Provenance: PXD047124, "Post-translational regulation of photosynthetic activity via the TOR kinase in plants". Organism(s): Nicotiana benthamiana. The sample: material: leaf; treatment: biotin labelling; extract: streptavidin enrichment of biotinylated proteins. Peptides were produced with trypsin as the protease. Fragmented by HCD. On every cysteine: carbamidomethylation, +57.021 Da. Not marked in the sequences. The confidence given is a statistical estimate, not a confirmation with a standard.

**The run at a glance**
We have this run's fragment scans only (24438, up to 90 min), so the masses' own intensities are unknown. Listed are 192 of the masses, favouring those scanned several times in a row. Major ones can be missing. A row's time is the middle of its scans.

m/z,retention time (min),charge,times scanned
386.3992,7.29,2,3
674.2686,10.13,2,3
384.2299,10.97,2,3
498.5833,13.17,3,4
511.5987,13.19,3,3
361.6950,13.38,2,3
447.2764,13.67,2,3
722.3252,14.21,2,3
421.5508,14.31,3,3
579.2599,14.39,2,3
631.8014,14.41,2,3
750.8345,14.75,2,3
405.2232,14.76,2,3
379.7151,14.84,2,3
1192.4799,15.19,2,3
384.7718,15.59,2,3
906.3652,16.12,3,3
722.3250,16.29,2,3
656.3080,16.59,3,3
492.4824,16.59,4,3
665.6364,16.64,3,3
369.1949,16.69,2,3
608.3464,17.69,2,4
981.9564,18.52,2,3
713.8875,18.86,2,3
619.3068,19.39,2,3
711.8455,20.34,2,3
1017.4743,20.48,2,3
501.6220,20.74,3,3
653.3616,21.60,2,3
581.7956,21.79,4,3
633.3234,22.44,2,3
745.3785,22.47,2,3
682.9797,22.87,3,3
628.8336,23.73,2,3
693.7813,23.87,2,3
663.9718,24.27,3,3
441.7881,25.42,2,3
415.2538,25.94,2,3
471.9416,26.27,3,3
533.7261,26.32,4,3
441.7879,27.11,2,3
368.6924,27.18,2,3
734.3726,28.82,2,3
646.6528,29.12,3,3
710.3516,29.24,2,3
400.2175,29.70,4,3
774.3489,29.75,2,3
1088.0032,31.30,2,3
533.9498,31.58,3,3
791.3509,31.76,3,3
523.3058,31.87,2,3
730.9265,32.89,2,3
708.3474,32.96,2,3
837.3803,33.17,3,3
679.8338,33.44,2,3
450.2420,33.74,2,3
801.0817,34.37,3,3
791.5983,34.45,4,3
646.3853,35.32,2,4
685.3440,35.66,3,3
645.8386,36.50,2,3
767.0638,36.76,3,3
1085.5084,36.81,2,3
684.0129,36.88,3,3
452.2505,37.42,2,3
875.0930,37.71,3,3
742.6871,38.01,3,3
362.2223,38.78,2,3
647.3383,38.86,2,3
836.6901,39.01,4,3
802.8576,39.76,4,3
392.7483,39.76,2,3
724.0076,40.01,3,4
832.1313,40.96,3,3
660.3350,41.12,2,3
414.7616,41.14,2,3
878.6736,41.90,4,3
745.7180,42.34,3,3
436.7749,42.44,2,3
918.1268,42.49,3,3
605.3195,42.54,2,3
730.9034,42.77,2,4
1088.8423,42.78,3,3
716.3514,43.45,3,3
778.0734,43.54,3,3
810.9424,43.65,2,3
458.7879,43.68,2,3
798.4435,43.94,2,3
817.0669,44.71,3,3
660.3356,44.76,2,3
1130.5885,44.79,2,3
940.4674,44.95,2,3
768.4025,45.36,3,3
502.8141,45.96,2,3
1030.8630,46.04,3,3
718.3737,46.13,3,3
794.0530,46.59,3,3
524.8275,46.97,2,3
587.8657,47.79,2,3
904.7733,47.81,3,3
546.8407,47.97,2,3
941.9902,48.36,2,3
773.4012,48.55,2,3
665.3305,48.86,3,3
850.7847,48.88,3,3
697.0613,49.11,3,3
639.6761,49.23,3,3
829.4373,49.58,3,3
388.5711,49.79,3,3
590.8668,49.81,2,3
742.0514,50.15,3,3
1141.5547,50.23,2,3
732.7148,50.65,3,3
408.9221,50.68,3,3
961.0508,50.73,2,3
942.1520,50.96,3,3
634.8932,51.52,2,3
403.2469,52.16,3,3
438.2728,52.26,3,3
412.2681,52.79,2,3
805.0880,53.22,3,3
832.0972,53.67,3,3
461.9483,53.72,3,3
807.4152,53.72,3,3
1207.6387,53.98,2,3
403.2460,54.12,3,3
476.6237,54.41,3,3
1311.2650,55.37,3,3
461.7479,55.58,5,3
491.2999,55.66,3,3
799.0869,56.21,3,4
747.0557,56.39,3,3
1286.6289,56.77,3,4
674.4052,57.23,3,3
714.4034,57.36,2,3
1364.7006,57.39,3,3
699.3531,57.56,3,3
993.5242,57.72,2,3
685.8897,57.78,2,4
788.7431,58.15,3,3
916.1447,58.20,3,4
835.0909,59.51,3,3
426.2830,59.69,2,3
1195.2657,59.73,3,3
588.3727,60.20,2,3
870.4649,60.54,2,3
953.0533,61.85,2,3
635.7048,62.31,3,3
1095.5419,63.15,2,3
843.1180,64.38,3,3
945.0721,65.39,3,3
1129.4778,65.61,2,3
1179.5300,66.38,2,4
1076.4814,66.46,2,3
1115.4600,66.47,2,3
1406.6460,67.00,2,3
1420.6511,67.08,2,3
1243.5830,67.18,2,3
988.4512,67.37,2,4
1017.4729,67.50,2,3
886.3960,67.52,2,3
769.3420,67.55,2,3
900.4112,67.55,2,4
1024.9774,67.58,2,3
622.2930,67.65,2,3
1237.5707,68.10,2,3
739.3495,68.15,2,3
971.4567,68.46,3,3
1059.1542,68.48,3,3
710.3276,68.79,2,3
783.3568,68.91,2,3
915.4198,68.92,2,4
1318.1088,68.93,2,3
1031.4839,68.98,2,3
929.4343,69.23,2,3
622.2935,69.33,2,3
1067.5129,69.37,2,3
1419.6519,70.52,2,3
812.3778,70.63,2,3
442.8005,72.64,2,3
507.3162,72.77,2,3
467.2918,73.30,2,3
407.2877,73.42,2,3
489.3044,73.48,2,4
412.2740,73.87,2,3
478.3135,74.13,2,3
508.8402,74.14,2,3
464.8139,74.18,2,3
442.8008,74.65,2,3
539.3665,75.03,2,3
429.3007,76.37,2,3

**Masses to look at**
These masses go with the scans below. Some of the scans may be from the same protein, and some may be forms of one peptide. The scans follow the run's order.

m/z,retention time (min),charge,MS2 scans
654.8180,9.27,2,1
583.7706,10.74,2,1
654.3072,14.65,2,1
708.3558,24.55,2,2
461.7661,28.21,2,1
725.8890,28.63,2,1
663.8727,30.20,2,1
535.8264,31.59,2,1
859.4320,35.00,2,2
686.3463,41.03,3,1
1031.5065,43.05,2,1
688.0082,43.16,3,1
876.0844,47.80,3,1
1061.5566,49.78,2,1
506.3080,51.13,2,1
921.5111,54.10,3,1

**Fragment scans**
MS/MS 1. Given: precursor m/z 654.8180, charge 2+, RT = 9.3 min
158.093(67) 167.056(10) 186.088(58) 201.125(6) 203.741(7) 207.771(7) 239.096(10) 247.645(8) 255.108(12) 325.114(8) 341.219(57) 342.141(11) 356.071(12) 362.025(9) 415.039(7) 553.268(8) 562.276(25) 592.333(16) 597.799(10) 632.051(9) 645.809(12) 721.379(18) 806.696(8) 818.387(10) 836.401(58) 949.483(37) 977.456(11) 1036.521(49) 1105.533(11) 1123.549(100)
First choice: NASSIDESTKEK (very strong)
Source protein: Hydroxymethylglutaryl-CoA synthase (NbHMGS1a, A0A0H5AWB2, Nicotiana benthamiana)
Peak annotations: 158.093 (a2); 186.088 (b2); 201.125 (SI internal); 255.108 (b3-H2O); 342.141 (b4-H2O); 553.268 (y10-H2O++); 562.276 (y10++); 592.333 (y5); 597.799 (y11++); 645.809 (p-H2O++); 721.379 (y6); 818.387 (y7-H2O); 836.401 (y7); 949.483 (y8); 1036.521 (y9); 1105.533 (y10-H2O); 1123.549 (y10)

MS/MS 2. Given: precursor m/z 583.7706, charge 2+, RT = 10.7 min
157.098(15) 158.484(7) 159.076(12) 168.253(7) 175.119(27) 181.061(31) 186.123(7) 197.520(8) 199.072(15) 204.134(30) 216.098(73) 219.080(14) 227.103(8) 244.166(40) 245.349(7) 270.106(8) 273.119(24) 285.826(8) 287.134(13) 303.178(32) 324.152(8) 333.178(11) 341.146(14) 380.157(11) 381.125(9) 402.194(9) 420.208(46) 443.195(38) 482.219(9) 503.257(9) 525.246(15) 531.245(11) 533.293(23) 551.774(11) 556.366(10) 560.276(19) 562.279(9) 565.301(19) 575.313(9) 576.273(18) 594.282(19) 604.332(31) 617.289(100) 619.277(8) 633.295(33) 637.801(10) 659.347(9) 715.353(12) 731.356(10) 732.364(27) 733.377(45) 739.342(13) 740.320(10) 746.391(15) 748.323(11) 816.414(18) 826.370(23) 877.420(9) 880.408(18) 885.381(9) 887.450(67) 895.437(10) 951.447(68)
First choice: SQAM(ox)EAISEGK (very strong)
Source protein: FAM10 family protein At4g22670-like isoform X1 (LOC104229745, A0A1U7WQ81, Nicotiana sylvestris)
Peak annotations: 186.123 (y2-H2O); 199.072 (b2-NH3); 204.134 (y2); 216.098 (b2); 270.106 (b3-NH3); 287.134 (b3); 333.178 (y3); 402.194 (y4-H2O); 420.208 (y4); 531.245 (y10-H2O++); 533.293 (y5); 551.774 (p-CH4SO++); 604.332 (y6); 715.353 (y7-H2O); 733.377 (y7); 816.414 (y8-CH4SO); 880.408 (y8); 887.450 (y9-CH4SO); 951.447 (y9)

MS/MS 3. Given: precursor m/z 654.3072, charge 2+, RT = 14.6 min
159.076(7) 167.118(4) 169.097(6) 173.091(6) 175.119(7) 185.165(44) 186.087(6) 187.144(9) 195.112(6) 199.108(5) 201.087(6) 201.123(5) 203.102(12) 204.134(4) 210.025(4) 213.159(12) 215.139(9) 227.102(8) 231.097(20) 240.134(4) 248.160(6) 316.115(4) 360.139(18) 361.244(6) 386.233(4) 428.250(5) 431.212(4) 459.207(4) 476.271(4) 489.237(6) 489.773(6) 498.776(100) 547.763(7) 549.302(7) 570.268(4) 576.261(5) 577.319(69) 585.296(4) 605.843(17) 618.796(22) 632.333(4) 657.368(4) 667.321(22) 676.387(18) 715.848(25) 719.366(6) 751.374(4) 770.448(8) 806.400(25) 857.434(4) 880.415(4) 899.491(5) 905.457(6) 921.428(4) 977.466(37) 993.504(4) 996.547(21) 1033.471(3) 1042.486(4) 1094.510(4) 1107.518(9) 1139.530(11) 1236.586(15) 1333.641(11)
First choice: AEDSVSSASEGLR (strong)
Source protein: Uncharacterized protein LOC104247099 isoform X1 (LOC104247099, A0A1U7YQ46, Nicotiana sylvestris)
Peak annotations: 173.091 (a2); 175.119 (y1); 201.087 (b2); 316.115 (b3); 618.796 (y12++); 632.333 (y6); 719.366 (y7); 806.400 (y8); 905.457 (y9); 1107.518 (y11); 1236.586 (y12)

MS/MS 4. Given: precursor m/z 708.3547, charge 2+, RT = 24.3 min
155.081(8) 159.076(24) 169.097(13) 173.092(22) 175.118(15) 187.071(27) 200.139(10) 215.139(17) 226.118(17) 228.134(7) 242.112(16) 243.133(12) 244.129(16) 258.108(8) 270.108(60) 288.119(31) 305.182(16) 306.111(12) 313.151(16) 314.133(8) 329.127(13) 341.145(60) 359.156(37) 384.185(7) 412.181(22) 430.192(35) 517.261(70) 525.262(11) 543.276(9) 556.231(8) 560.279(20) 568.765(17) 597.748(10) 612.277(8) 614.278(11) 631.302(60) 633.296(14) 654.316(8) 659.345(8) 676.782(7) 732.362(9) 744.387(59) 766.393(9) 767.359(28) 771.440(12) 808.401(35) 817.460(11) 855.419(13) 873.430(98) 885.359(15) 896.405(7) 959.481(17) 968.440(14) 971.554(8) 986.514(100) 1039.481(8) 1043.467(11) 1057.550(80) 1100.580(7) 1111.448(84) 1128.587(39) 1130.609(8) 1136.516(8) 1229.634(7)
First choice: DATAALEINPDSAK (very strong)
Source protein: FAM10 family protein At4g22670-like isoform X1 (LOC104229745, A0A1U7WQ81, Nicotiana sylvestris)
Peak annotations: 155.081 (AT-H2O internal); 159.076 (a2); 173.092 (AT internal); 187.071 (b2); 200.139 (y2-H2O); 215.139 (LE-CO internal); 226.118 (ATA-H2O internal); 228.134 (IN internal); 243.133 (LE internal); 244.129 (ATA internal); 270.108 (b3-H2O); 288.119 (b3); 305.182 (y3); 341.145 (b4-H2O); 359.156 (b4); 412.181 (b5-H2O); 430.192 (b5); 517.261 (y5); 525.262 (b6-H2O); 543.276 (b6); 614.278 (y6-NH3); 631.302 (y6); 744.387 (y7); 855.419 (y8-H2O); 873.430 (y8); 986.514 (y9); 1057.550 (y10); 1128.587 (y11); 1229.634 (y12)

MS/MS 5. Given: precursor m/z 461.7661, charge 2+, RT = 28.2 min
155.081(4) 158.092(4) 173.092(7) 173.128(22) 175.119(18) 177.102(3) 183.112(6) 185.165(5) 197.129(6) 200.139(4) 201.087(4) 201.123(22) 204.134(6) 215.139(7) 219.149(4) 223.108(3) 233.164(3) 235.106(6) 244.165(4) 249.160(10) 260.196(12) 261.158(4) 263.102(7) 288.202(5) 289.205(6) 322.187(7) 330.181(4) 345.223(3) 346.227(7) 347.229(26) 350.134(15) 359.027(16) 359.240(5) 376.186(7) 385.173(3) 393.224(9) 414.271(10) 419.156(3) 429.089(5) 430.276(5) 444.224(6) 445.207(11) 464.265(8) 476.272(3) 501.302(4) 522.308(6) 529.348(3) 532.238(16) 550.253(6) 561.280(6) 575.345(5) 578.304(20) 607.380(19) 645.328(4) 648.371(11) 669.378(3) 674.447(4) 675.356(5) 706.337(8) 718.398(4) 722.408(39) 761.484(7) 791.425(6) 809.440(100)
First choice: ISDFLSIK (moderate)
Source protein: Phosphoglycolate phosphatase 1A, chloroplastic (LOC107759700, A0AC58SHY4, Nicotiana tabacum), if the peptide is right
Peak annotations: 173.128 (a2); 183.112 (b2-H2O); 201.123 (b2); 233.164 (FL-CO internal); 235.106 (DF-CO internal); 260.196 (y2); 261.158 (FL internal); 263.102 (DF internal); 347.229 (y3); 350.134 (SDF internal); 376.186 (DFL internal); 445.207 (b4-H2O); 607.380 (y5); 645.328 (b6-H2O); 722.408 (y6); 791.425 (y7-H2O); 809.440 (y7)

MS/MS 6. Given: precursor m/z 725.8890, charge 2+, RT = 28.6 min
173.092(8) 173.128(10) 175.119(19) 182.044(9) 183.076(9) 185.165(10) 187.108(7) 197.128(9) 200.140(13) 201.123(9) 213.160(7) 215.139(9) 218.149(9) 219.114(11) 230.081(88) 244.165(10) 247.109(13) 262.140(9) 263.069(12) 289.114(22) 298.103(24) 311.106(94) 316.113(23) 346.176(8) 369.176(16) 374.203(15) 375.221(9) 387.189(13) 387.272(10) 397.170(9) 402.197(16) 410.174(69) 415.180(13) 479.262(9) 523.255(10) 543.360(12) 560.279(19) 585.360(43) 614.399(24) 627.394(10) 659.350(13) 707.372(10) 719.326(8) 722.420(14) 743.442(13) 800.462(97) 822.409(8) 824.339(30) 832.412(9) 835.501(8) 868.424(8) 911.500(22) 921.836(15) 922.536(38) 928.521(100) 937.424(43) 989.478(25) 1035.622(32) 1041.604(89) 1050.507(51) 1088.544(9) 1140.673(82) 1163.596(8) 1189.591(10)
First choice: YM(ox)VLQGEAGVVIR (very strong)
Source protein: Profilin (LOC104226181, A0A1U7WGL4, Nicotiana sylvestris)
Peak annotations: 175.119 (y1); 185.165 (VL-CO internal); 213.160 (VL internal); 247.109 (b2-CH4SO); 311.106 (b2); 346.176 (b3-CH4SO); 387.272 (y3); 410.174 (b3); 523.255 (b4); 543.360 (y5); 614.399 (y6); 743.442 (y7); 800.462 (y8); 911.500 (y9-NH3); 928.521 (y9); 1041.604 (y10); 1140.673 (y11)
Another precursor seems to contribute: EADVISLHPILDK, charge 2, m/z 725.40; its peaks: 262.140 (y2); 316.113 (b3); 375.221 (y3); 415.180 (b4); 585.360 (y5); 722.420 (y6); 835.501 (y7); 922.536 (y8); 1035.622 (y9)

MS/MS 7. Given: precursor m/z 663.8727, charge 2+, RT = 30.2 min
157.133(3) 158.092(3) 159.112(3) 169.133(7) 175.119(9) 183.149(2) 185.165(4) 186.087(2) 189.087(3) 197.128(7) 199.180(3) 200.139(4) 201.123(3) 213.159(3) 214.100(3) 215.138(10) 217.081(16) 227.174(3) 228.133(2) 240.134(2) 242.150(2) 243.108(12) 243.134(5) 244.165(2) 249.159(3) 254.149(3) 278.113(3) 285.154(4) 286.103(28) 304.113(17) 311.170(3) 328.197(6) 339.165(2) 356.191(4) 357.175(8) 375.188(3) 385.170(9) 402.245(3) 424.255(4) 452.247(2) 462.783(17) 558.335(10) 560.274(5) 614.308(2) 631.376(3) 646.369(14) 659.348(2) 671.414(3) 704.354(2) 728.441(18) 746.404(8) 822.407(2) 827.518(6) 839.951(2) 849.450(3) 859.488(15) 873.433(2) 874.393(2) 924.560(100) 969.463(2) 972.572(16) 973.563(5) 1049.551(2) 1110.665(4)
First choice: TDSVPVGLGVGLGR (very strong)
Source protein: S-acyltransferase (LOC104214879, A0A1U7V958, Nicotiana sylvestris)
Peak annotations: 158.092 (y1-NH3); 169.133 (VP-CO internal); 175.119 (y1); 189.087 (a2); 197.128 (VP internal); 217.081 (b2); 228.133 (GLG internal); 254.149 (PVG internal); 286.103 (b3-H2O); 304.113 (b3); 328.197 (y3-NH3); 385.170 (b4-H2O); 402.245 (y4); 424.255 (PVGLG internal); 462.783 (y10++); 558.335 (y6); 671.414 (y7); 728.441 (y8); 924.560 (y10); 1110.665 (y12)

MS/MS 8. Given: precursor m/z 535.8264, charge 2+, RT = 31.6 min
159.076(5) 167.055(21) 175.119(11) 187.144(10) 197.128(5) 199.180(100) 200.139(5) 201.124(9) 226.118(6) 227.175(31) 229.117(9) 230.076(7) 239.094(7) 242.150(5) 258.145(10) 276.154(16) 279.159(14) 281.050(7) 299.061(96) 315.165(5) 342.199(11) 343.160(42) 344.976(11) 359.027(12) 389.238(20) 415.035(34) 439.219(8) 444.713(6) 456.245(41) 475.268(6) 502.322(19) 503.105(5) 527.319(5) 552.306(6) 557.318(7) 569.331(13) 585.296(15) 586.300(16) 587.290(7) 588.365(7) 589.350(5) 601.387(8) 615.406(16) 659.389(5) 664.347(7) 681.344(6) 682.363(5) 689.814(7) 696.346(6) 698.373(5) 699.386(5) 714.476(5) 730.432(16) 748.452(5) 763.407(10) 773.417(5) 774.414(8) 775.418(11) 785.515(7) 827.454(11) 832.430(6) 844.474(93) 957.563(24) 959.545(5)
First choice: LLNDLLIEK (very strong)
Source protein: a variant or close relative of Glutamate decarboxylase (LOC104229813, A0A1U7X1S0, Nicotiana sylvestris)
Peak annotations: 199.180 (a2); 201.124 (DL-CO internal); 227.175 (b2); 229.117 (DL internal); 230.076 (ND internal); 258.145 (y2-H2O); 276.154 (y2); 342.199 (DLL internal); 343.160 (LND internal); 389.238 (y3); 439.219 (b4-NH3); 456.245 (b4); 502.322 (y4); 552.306 (b5-NH3); 569.331 (b5); 615.406 (y5); 730.432 (y6); 827.454 (y7-NH3); 844.474 (y7); 957.563 (y8)

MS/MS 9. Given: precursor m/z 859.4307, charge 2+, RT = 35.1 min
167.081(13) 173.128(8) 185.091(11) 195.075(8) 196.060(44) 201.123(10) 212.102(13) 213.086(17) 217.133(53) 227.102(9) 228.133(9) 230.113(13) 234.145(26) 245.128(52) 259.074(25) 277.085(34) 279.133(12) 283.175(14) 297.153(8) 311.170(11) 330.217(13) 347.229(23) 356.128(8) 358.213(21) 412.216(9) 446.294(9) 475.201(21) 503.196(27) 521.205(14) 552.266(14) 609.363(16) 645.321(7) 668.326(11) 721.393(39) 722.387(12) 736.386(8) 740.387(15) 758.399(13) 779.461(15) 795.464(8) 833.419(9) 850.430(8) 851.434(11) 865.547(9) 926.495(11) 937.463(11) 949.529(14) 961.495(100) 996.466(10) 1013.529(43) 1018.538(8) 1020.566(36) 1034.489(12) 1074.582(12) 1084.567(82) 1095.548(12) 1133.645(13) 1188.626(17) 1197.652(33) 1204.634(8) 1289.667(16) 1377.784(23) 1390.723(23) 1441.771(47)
First choice: EM(ox)PFIASM(ox)GIYVISK (very strong)
Source protein: Glucose-1-phosphate adenylyltransferase (LOC104219530, A0A1U7W2P2, Nicotiana sylvestris)
Peak annotations: 213.086 (b2-CH4SO); 234.145 (y2); 259.074 (b2-H2O); 277.085 (b2); 347.229 (y3); 356.128 (b3-H2O); 358.213 (PFI internal); 446.294 (y4); 503.196 (b4-H2O); 521.205 (b4); 609.363 (y5); 721.393 (y13++); 779.461 (y7); 850.430 (p-H2O++); 926.495 (y8); 949.529 (y9-CH4SO); 1013.529 (y9); 1020.566 (y10-CH4SO); 1084.567 (y10); 1197.652 (y11); 1441.771 (y13)

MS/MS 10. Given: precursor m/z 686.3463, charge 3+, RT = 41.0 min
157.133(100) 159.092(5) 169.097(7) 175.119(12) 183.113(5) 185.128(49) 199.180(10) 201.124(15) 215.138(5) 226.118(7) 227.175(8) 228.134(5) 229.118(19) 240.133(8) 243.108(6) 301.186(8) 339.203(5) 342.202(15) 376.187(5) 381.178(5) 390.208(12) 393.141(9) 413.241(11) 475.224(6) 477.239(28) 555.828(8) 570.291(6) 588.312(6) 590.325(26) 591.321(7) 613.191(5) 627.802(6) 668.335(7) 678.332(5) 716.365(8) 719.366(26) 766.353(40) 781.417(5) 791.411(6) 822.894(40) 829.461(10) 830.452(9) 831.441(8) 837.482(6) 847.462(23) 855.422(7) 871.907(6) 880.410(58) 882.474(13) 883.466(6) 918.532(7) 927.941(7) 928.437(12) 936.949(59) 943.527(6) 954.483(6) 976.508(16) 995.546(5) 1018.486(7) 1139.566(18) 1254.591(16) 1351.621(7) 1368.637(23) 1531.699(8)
First choice: AILDLYNDYEKELSSAGR (very strong)
Source protein: 5-epiaristolochene synthase (TPS1, W8SIT3, Nicotiana benthamiana)
Peak annotations: 157.133 (a2); 175.119 (y1); 183.113 (LS-H2O internal); 185.128 (b2); 199.180 (IL-CO internal); 201.124 (LS internal); 227.175 (IL internal); 229.118 (LD internal); 342.202 (ILD internal); 390.208 (y4); 393.141 (YND internal); 413.241 (b4); 477.239 (y5); 570.291 (y10++); 590.325 (y6); 627.802 (y11++); 719.366 (y7); 766.353 (y13++); 822.894 (y14++); 847.462 (y8); 880.410 (y15++); 927.941 (y16-H2O++); 928.437 (y16-NH3++); 936.949 (y16++); 976.508 (y9); 1139.566 (y10); 1254.591 (y11); 1351.621 (y12-NH3); 1368.637 (y12); 1531.699 (y13)

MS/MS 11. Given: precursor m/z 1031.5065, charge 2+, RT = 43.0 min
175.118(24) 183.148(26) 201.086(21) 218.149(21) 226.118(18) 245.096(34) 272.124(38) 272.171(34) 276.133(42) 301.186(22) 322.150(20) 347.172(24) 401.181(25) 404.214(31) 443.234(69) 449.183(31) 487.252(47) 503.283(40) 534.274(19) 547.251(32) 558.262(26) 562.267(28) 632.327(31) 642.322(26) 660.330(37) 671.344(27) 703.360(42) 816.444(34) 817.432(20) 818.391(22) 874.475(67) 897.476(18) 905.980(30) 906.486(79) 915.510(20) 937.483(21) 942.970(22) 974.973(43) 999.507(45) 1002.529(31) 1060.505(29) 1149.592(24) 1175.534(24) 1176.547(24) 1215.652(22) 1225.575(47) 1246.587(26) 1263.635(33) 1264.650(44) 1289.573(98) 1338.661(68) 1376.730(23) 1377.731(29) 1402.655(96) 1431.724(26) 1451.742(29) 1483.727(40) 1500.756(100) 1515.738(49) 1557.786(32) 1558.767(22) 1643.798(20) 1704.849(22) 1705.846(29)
First choice: EAAFQIINDELM(ox)LDGNPR (strong)
Source protein: a variant or close relative of Glutamate decarboxylase (LOC104229813, A0A1U7X1S0, Nicotiana sylvestris)
Peak annotations: 175.118 (y1); 201.086 (b2); 272.124 (b3); 272.171 (y2); 347.172 (AFQ internal); 401.181 (b4-H2O); 443.234 (y4); 547.251 (b5); 558.262 (y5); 642.322 (b6-H2O); 660.330 (b6); 671.344 (y6); 1060.505 (y9); 1175.534 (y10); 1176.547 (y10 iso1); 1225.575 (y11-CH4SO); 1289.573 (y11); 1338.661 (y12-CH4SO); 1402.655 (y12); 1451.742 (y13-CH4SO); 1515.738 (y13); 1643.798 (y14)

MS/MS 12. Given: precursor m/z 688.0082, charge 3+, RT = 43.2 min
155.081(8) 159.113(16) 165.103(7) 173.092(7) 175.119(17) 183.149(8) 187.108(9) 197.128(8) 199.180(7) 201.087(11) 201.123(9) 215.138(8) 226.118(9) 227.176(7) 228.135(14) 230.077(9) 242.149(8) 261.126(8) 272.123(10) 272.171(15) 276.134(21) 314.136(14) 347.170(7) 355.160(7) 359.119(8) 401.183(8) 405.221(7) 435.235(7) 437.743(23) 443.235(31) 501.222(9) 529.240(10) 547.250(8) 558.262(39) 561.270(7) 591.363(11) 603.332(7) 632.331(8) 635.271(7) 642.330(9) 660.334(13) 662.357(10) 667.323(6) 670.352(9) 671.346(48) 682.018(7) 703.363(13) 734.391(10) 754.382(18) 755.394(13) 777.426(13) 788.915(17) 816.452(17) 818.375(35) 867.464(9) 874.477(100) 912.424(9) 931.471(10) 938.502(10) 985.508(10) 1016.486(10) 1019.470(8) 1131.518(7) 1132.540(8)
The same neutral mass as scan 11, in a different charge state and at about the same time. Recurring here: scan 11's b3, b5, b6, y1, y2, y4, y5 and y6.
First choice: EAAFQIINDELM(ox)LDGNPR (strong)
Source protein: a variant or close relative of Glutamate decarboxylase (LOC104229813, A0A1U7X1S0, Nicotiana sylvestris)
Peak annotations: 173.092 (a2); 175.119 (y1); 201.087 (b2); 272.123 (b3); 272.171 (y2); 347.170 (AFQ internal); 359.119 (NDE internal); 401.183 (b4-H2O); 443.235 (y4); 529.240 (b5-H2O); 547.250 (b5); 558.262 (y5); 660.334 (b6); 671.346 (y6); 754.382 (y7-CH4SO); 818.375 (y7); 867.464 (y8-CH4SO); 931.471 (y8)

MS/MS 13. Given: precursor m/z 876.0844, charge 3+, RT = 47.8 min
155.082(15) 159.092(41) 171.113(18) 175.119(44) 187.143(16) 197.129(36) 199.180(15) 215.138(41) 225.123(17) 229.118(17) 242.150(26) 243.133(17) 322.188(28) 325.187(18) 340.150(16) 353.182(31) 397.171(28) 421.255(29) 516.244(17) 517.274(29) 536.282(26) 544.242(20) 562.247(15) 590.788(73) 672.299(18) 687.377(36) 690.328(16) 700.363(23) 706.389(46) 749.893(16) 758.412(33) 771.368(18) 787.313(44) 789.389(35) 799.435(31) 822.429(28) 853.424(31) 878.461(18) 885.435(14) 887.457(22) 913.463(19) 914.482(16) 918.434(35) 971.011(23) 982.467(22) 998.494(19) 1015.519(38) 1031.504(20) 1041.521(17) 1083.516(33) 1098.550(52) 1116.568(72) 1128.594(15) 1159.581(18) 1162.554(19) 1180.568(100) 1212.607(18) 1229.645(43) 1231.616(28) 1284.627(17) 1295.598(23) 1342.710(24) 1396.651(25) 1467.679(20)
First choice: ELDGFQVELQATDPTEM(ox)GLDVFR (very strong)
Source protein: Actin-depolymerizing factor 2 (LOC104244625, A0A1U7Y2M7, Nicotiana sylvestris)
Peak annotations: 171.113 (GL internal); 175.119 (y1); 215.138 (a2); 225.123 (b2-H2O); 229.118 (LD internal); 242.150 (LQ internal); 243.133 (b2); 322.188 (y2); 325.187 (y5++); 340.150 (b3-H2O); 397.171 (b4-H2O); 421.255 (y3); 536.282 (y4); 544.242 (b5-H2O); 562.247 (b5); 590.788 (y10++); 672.299 (b6-H2O); 706.389 (y6); 771.368 (b7-H2O); 789.389 (b7); 853.424 (y7); 982.467 (y8); 1031.504 (b9); 1083.516 (y9); 1116.568 (y10-CH4SO); 1162.554 (y10-H2O); 1180.568 (y10); 1295.598 (y11); 1396.651 (y12); 1467.679 (y13)

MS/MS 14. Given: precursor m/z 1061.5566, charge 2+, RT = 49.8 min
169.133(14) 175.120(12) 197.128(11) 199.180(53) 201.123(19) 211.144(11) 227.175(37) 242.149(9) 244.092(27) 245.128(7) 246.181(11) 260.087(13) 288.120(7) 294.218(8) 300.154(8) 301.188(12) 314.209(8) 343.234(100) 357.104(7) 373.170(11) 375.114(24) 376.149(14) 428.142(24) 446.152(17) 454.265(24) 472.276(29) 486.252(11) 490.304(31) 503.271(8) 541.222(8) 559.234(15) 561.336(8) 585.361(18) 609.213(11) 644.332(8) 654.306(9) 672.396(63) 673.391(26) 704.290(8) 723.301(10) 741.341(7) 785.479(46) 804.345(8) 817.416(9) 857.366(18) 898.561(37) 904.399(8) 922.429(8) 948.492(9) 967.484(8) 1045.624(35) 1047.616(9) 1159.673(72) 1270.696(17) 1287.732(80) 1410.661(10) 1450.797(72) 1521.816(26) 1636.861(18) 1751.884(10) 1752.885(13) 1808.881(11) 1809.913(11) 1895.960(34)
First choice: LLSGDDAYQNFLLSLEPVK (very strong)
Source protein: Vacuolar protein-sorting-associated protein 37 homolog 1 (LOC107797057, A0AC58U3E2, Nicotiana tabacum)
Peak annotations: 169.133 (PV-CO internal); 197.128 (PV internal); 199.180 (a2); 201.123 (LS internal); 227.175 (b2); 246.181 (y2); 260.087 (SGD internal); 314.209 (b3); 343.234 (y3); 373.170 (LSGD internal); 375.114 (SGDD internal); 454.265 (y4-H2O); 472.276 (y4); 486.252 (b5); 585.361 (y5); 654.306 (b7-H2O); 672.396 (y6); 785.479 (y7); 898.561 (y8); 1045.624 (y9); 1159.673 (y10); 1270.696 (y11-NH3); 1287.732 (y11); 1450.797 (y12); 1521.816 (y13); 1636.861 (y14); 1751.884 (y15); 1752.885 (y15 iso1); 1808.881 (y16); 1895.960 (y17)

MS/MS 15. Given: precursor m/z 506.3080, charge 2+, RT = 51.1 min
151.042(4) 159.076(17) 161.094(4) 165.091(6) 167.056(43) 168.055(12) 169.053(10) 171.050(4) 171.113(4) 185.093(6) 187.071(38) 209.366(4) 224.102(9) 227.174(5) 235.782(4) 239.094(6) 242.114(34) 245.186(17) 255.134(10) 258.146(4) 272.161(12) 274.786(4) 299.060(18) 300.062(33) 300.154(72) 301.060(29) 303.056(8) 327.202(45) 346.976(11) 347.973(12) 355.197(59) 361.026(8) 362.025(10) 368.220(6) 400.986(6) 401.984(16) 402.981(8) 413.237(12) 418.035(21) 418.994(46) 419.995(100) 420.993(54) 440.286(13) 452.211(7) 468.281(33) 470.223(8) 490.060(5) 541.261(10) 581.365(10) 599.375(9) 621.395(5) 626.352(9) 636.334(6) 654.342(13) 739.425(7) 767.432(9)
First choice: DALIPSGIII (very strong)
Source protein: Glucose-1-phosphate adenylyltransferase (LOC104219530, A0A1U7W2P2, Nicotiana sylvestris)
Peak annotations: 159.076 (a2); 187.071 (b2); 224.102 (PSG-H2O internal); 227.174 (y2-H2O); 242.114 (PSG internal); 245.186 (y2); 258.146 (SGI internal); 272.161 (a3); 300.154 (b3); 355.197 (IPSG internal); 413.237 (b4); 468.281 (PSGII internal); 581.365 (y6-H2O); 599.375 (y6); 626.352 (a7); 636.334 (b7-H2O); 654.342 (b7); 767.432 (b8)

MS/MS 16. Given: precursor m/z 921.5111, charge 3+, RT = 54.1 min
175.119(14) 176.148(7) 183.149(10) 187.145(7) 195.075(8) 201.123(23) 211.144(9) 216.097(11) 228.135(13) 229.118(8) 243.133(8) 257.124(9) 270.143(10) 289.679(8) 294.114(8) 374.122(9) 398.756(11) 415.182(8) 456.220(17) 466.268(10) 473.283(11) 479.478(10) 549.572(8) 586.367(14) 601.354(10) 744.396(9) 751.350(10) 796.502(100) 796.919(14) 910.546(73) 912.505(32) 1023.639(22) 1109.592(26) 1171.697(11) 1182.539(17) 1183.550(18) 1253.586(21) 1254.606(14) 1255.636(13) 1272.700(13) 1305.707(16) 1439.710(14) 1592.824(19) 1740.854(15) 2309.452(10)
First choice: DLNEGLLRPTPVSAEFLNPILNLAR (strong)
Source protein: 5-epiaristolochene synthase (TPS1, W8SIT3, Nicotiana benthamiana)
Peak annotations: 175.119 (y1); 183.149 (PI-CO internal); 201.123 (a2); 211.144 (PI internal); 228.135 (LN internal); 229.118 (b2); 398.756 (y7++); 473.283 (y4); 586.367 (y5); 796.502 (y7); 796.919 (b15++); 910.546 (y8); 1023.639 (y9); 1109.592 (b10); 1305.707 (b12); 1592.824 (b15)

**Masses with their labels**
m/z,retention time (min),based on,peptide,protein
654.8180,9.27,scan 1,NASSIDESTKEK,NbHMGS1a
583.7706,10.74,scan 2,SQAM(ox)EAISEGK,FAM10 family protein At4g22670-like isoform X1 (A0A1U7WQ81)
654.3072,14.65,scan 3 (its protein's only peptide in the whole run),AEDSVSSASEGLR,Uncharacterized protein LOC104247099 isoform X1 (A0A1U7YQ46) (rests on one peptide)
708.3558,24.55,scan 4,DATAALEINPDSAK,FAM10 family protein At4g22670-like isoform X1 (A0A1U7WQ81)
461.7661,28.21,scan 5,ISDFLSIK (uncertain),"Phosphoglycolate phosphatase 1A, chloroplastic (A0AC58SHY4), if the peptide is right"
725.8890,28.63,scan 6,YM(ox)VLQGEAGVVIR,Profilin (A0A1U7WGL4)
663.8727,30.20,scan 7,TDSVPVGLGVGLGR,S-acyltransferase (A0A1U7V958)
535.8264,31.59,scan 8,LLNDLLIEK,a variant or close relative of Glutamate decarboxylase (A0A1U7X1S0)
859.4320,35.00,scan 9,EM(ox)PFIASM(ox)GIYVISK,Glucose-1-phosphate adenylyltransferase (A0A1U7W2P2)
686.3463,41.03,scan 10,AILDLYNDYEKELSSAGR,TPS1
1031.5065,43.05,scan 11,EAAFQIINDELM(ox)LDGNPR,a variant or close relative of Glutamate decarboxylase (A0A1U7X1S0)
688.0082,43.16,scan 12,EAAFQIINDELM(ox)LDGNPR,a variant or close relative of Glutamate decarboxylase (A0A1U7X1S0)
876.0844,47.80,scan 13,ELDGFQVELQATDPTEM(ox)GLDVFR,Actin-depolymerizing factor 2 (A0A1U7Y2M7)
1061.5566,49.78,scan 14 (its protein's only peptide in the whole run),LLSGDDAYQNFLLSLEPVK,Vacuolar protein-sorting-associated protein 37 homolog 1 (A0AC58U3E2) (rests on one peptide)
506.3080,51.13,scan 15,DALIPSGIII,Glucose-1-phosphate adenylyltransferase (A0A1U7W2P2)
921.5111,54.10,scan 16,DLNEGLLRPTPVSAEFLNPILNLAR,TPS1

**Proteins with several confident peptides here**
- Scans 2 and 4: 2 peptides of FAM10 family protein At4g22670-like isoform X1 (LOC104229745, A0A1U7WQ81, Nicotiana sylvestris). These scans cover residues 127-137 and 178-191 of its 411 residues.
- Scans 8, 11 and 12: 2 peptides of Glutamate decarboxylase (LOC104229813, A0A1U7X1S0, Nicotiana sylvestris) or of its close relatives.
- Scans 9 and 15: 2 peptides of Glucose-1-phosphate adenylyltransferase (LOC104219530, A0A1U7W2P2, Nicotiana sylvestris). These scans cover residues 292-306 and 511-520 of its 520 residues.
- Scans 10 and 16: 2 peptides of 5-epiaristolochene synthase (TPS1, W8SIT3, Nicotiana benthamiana). These scans cover residues 341-358 and 490-514 of its 548 residues.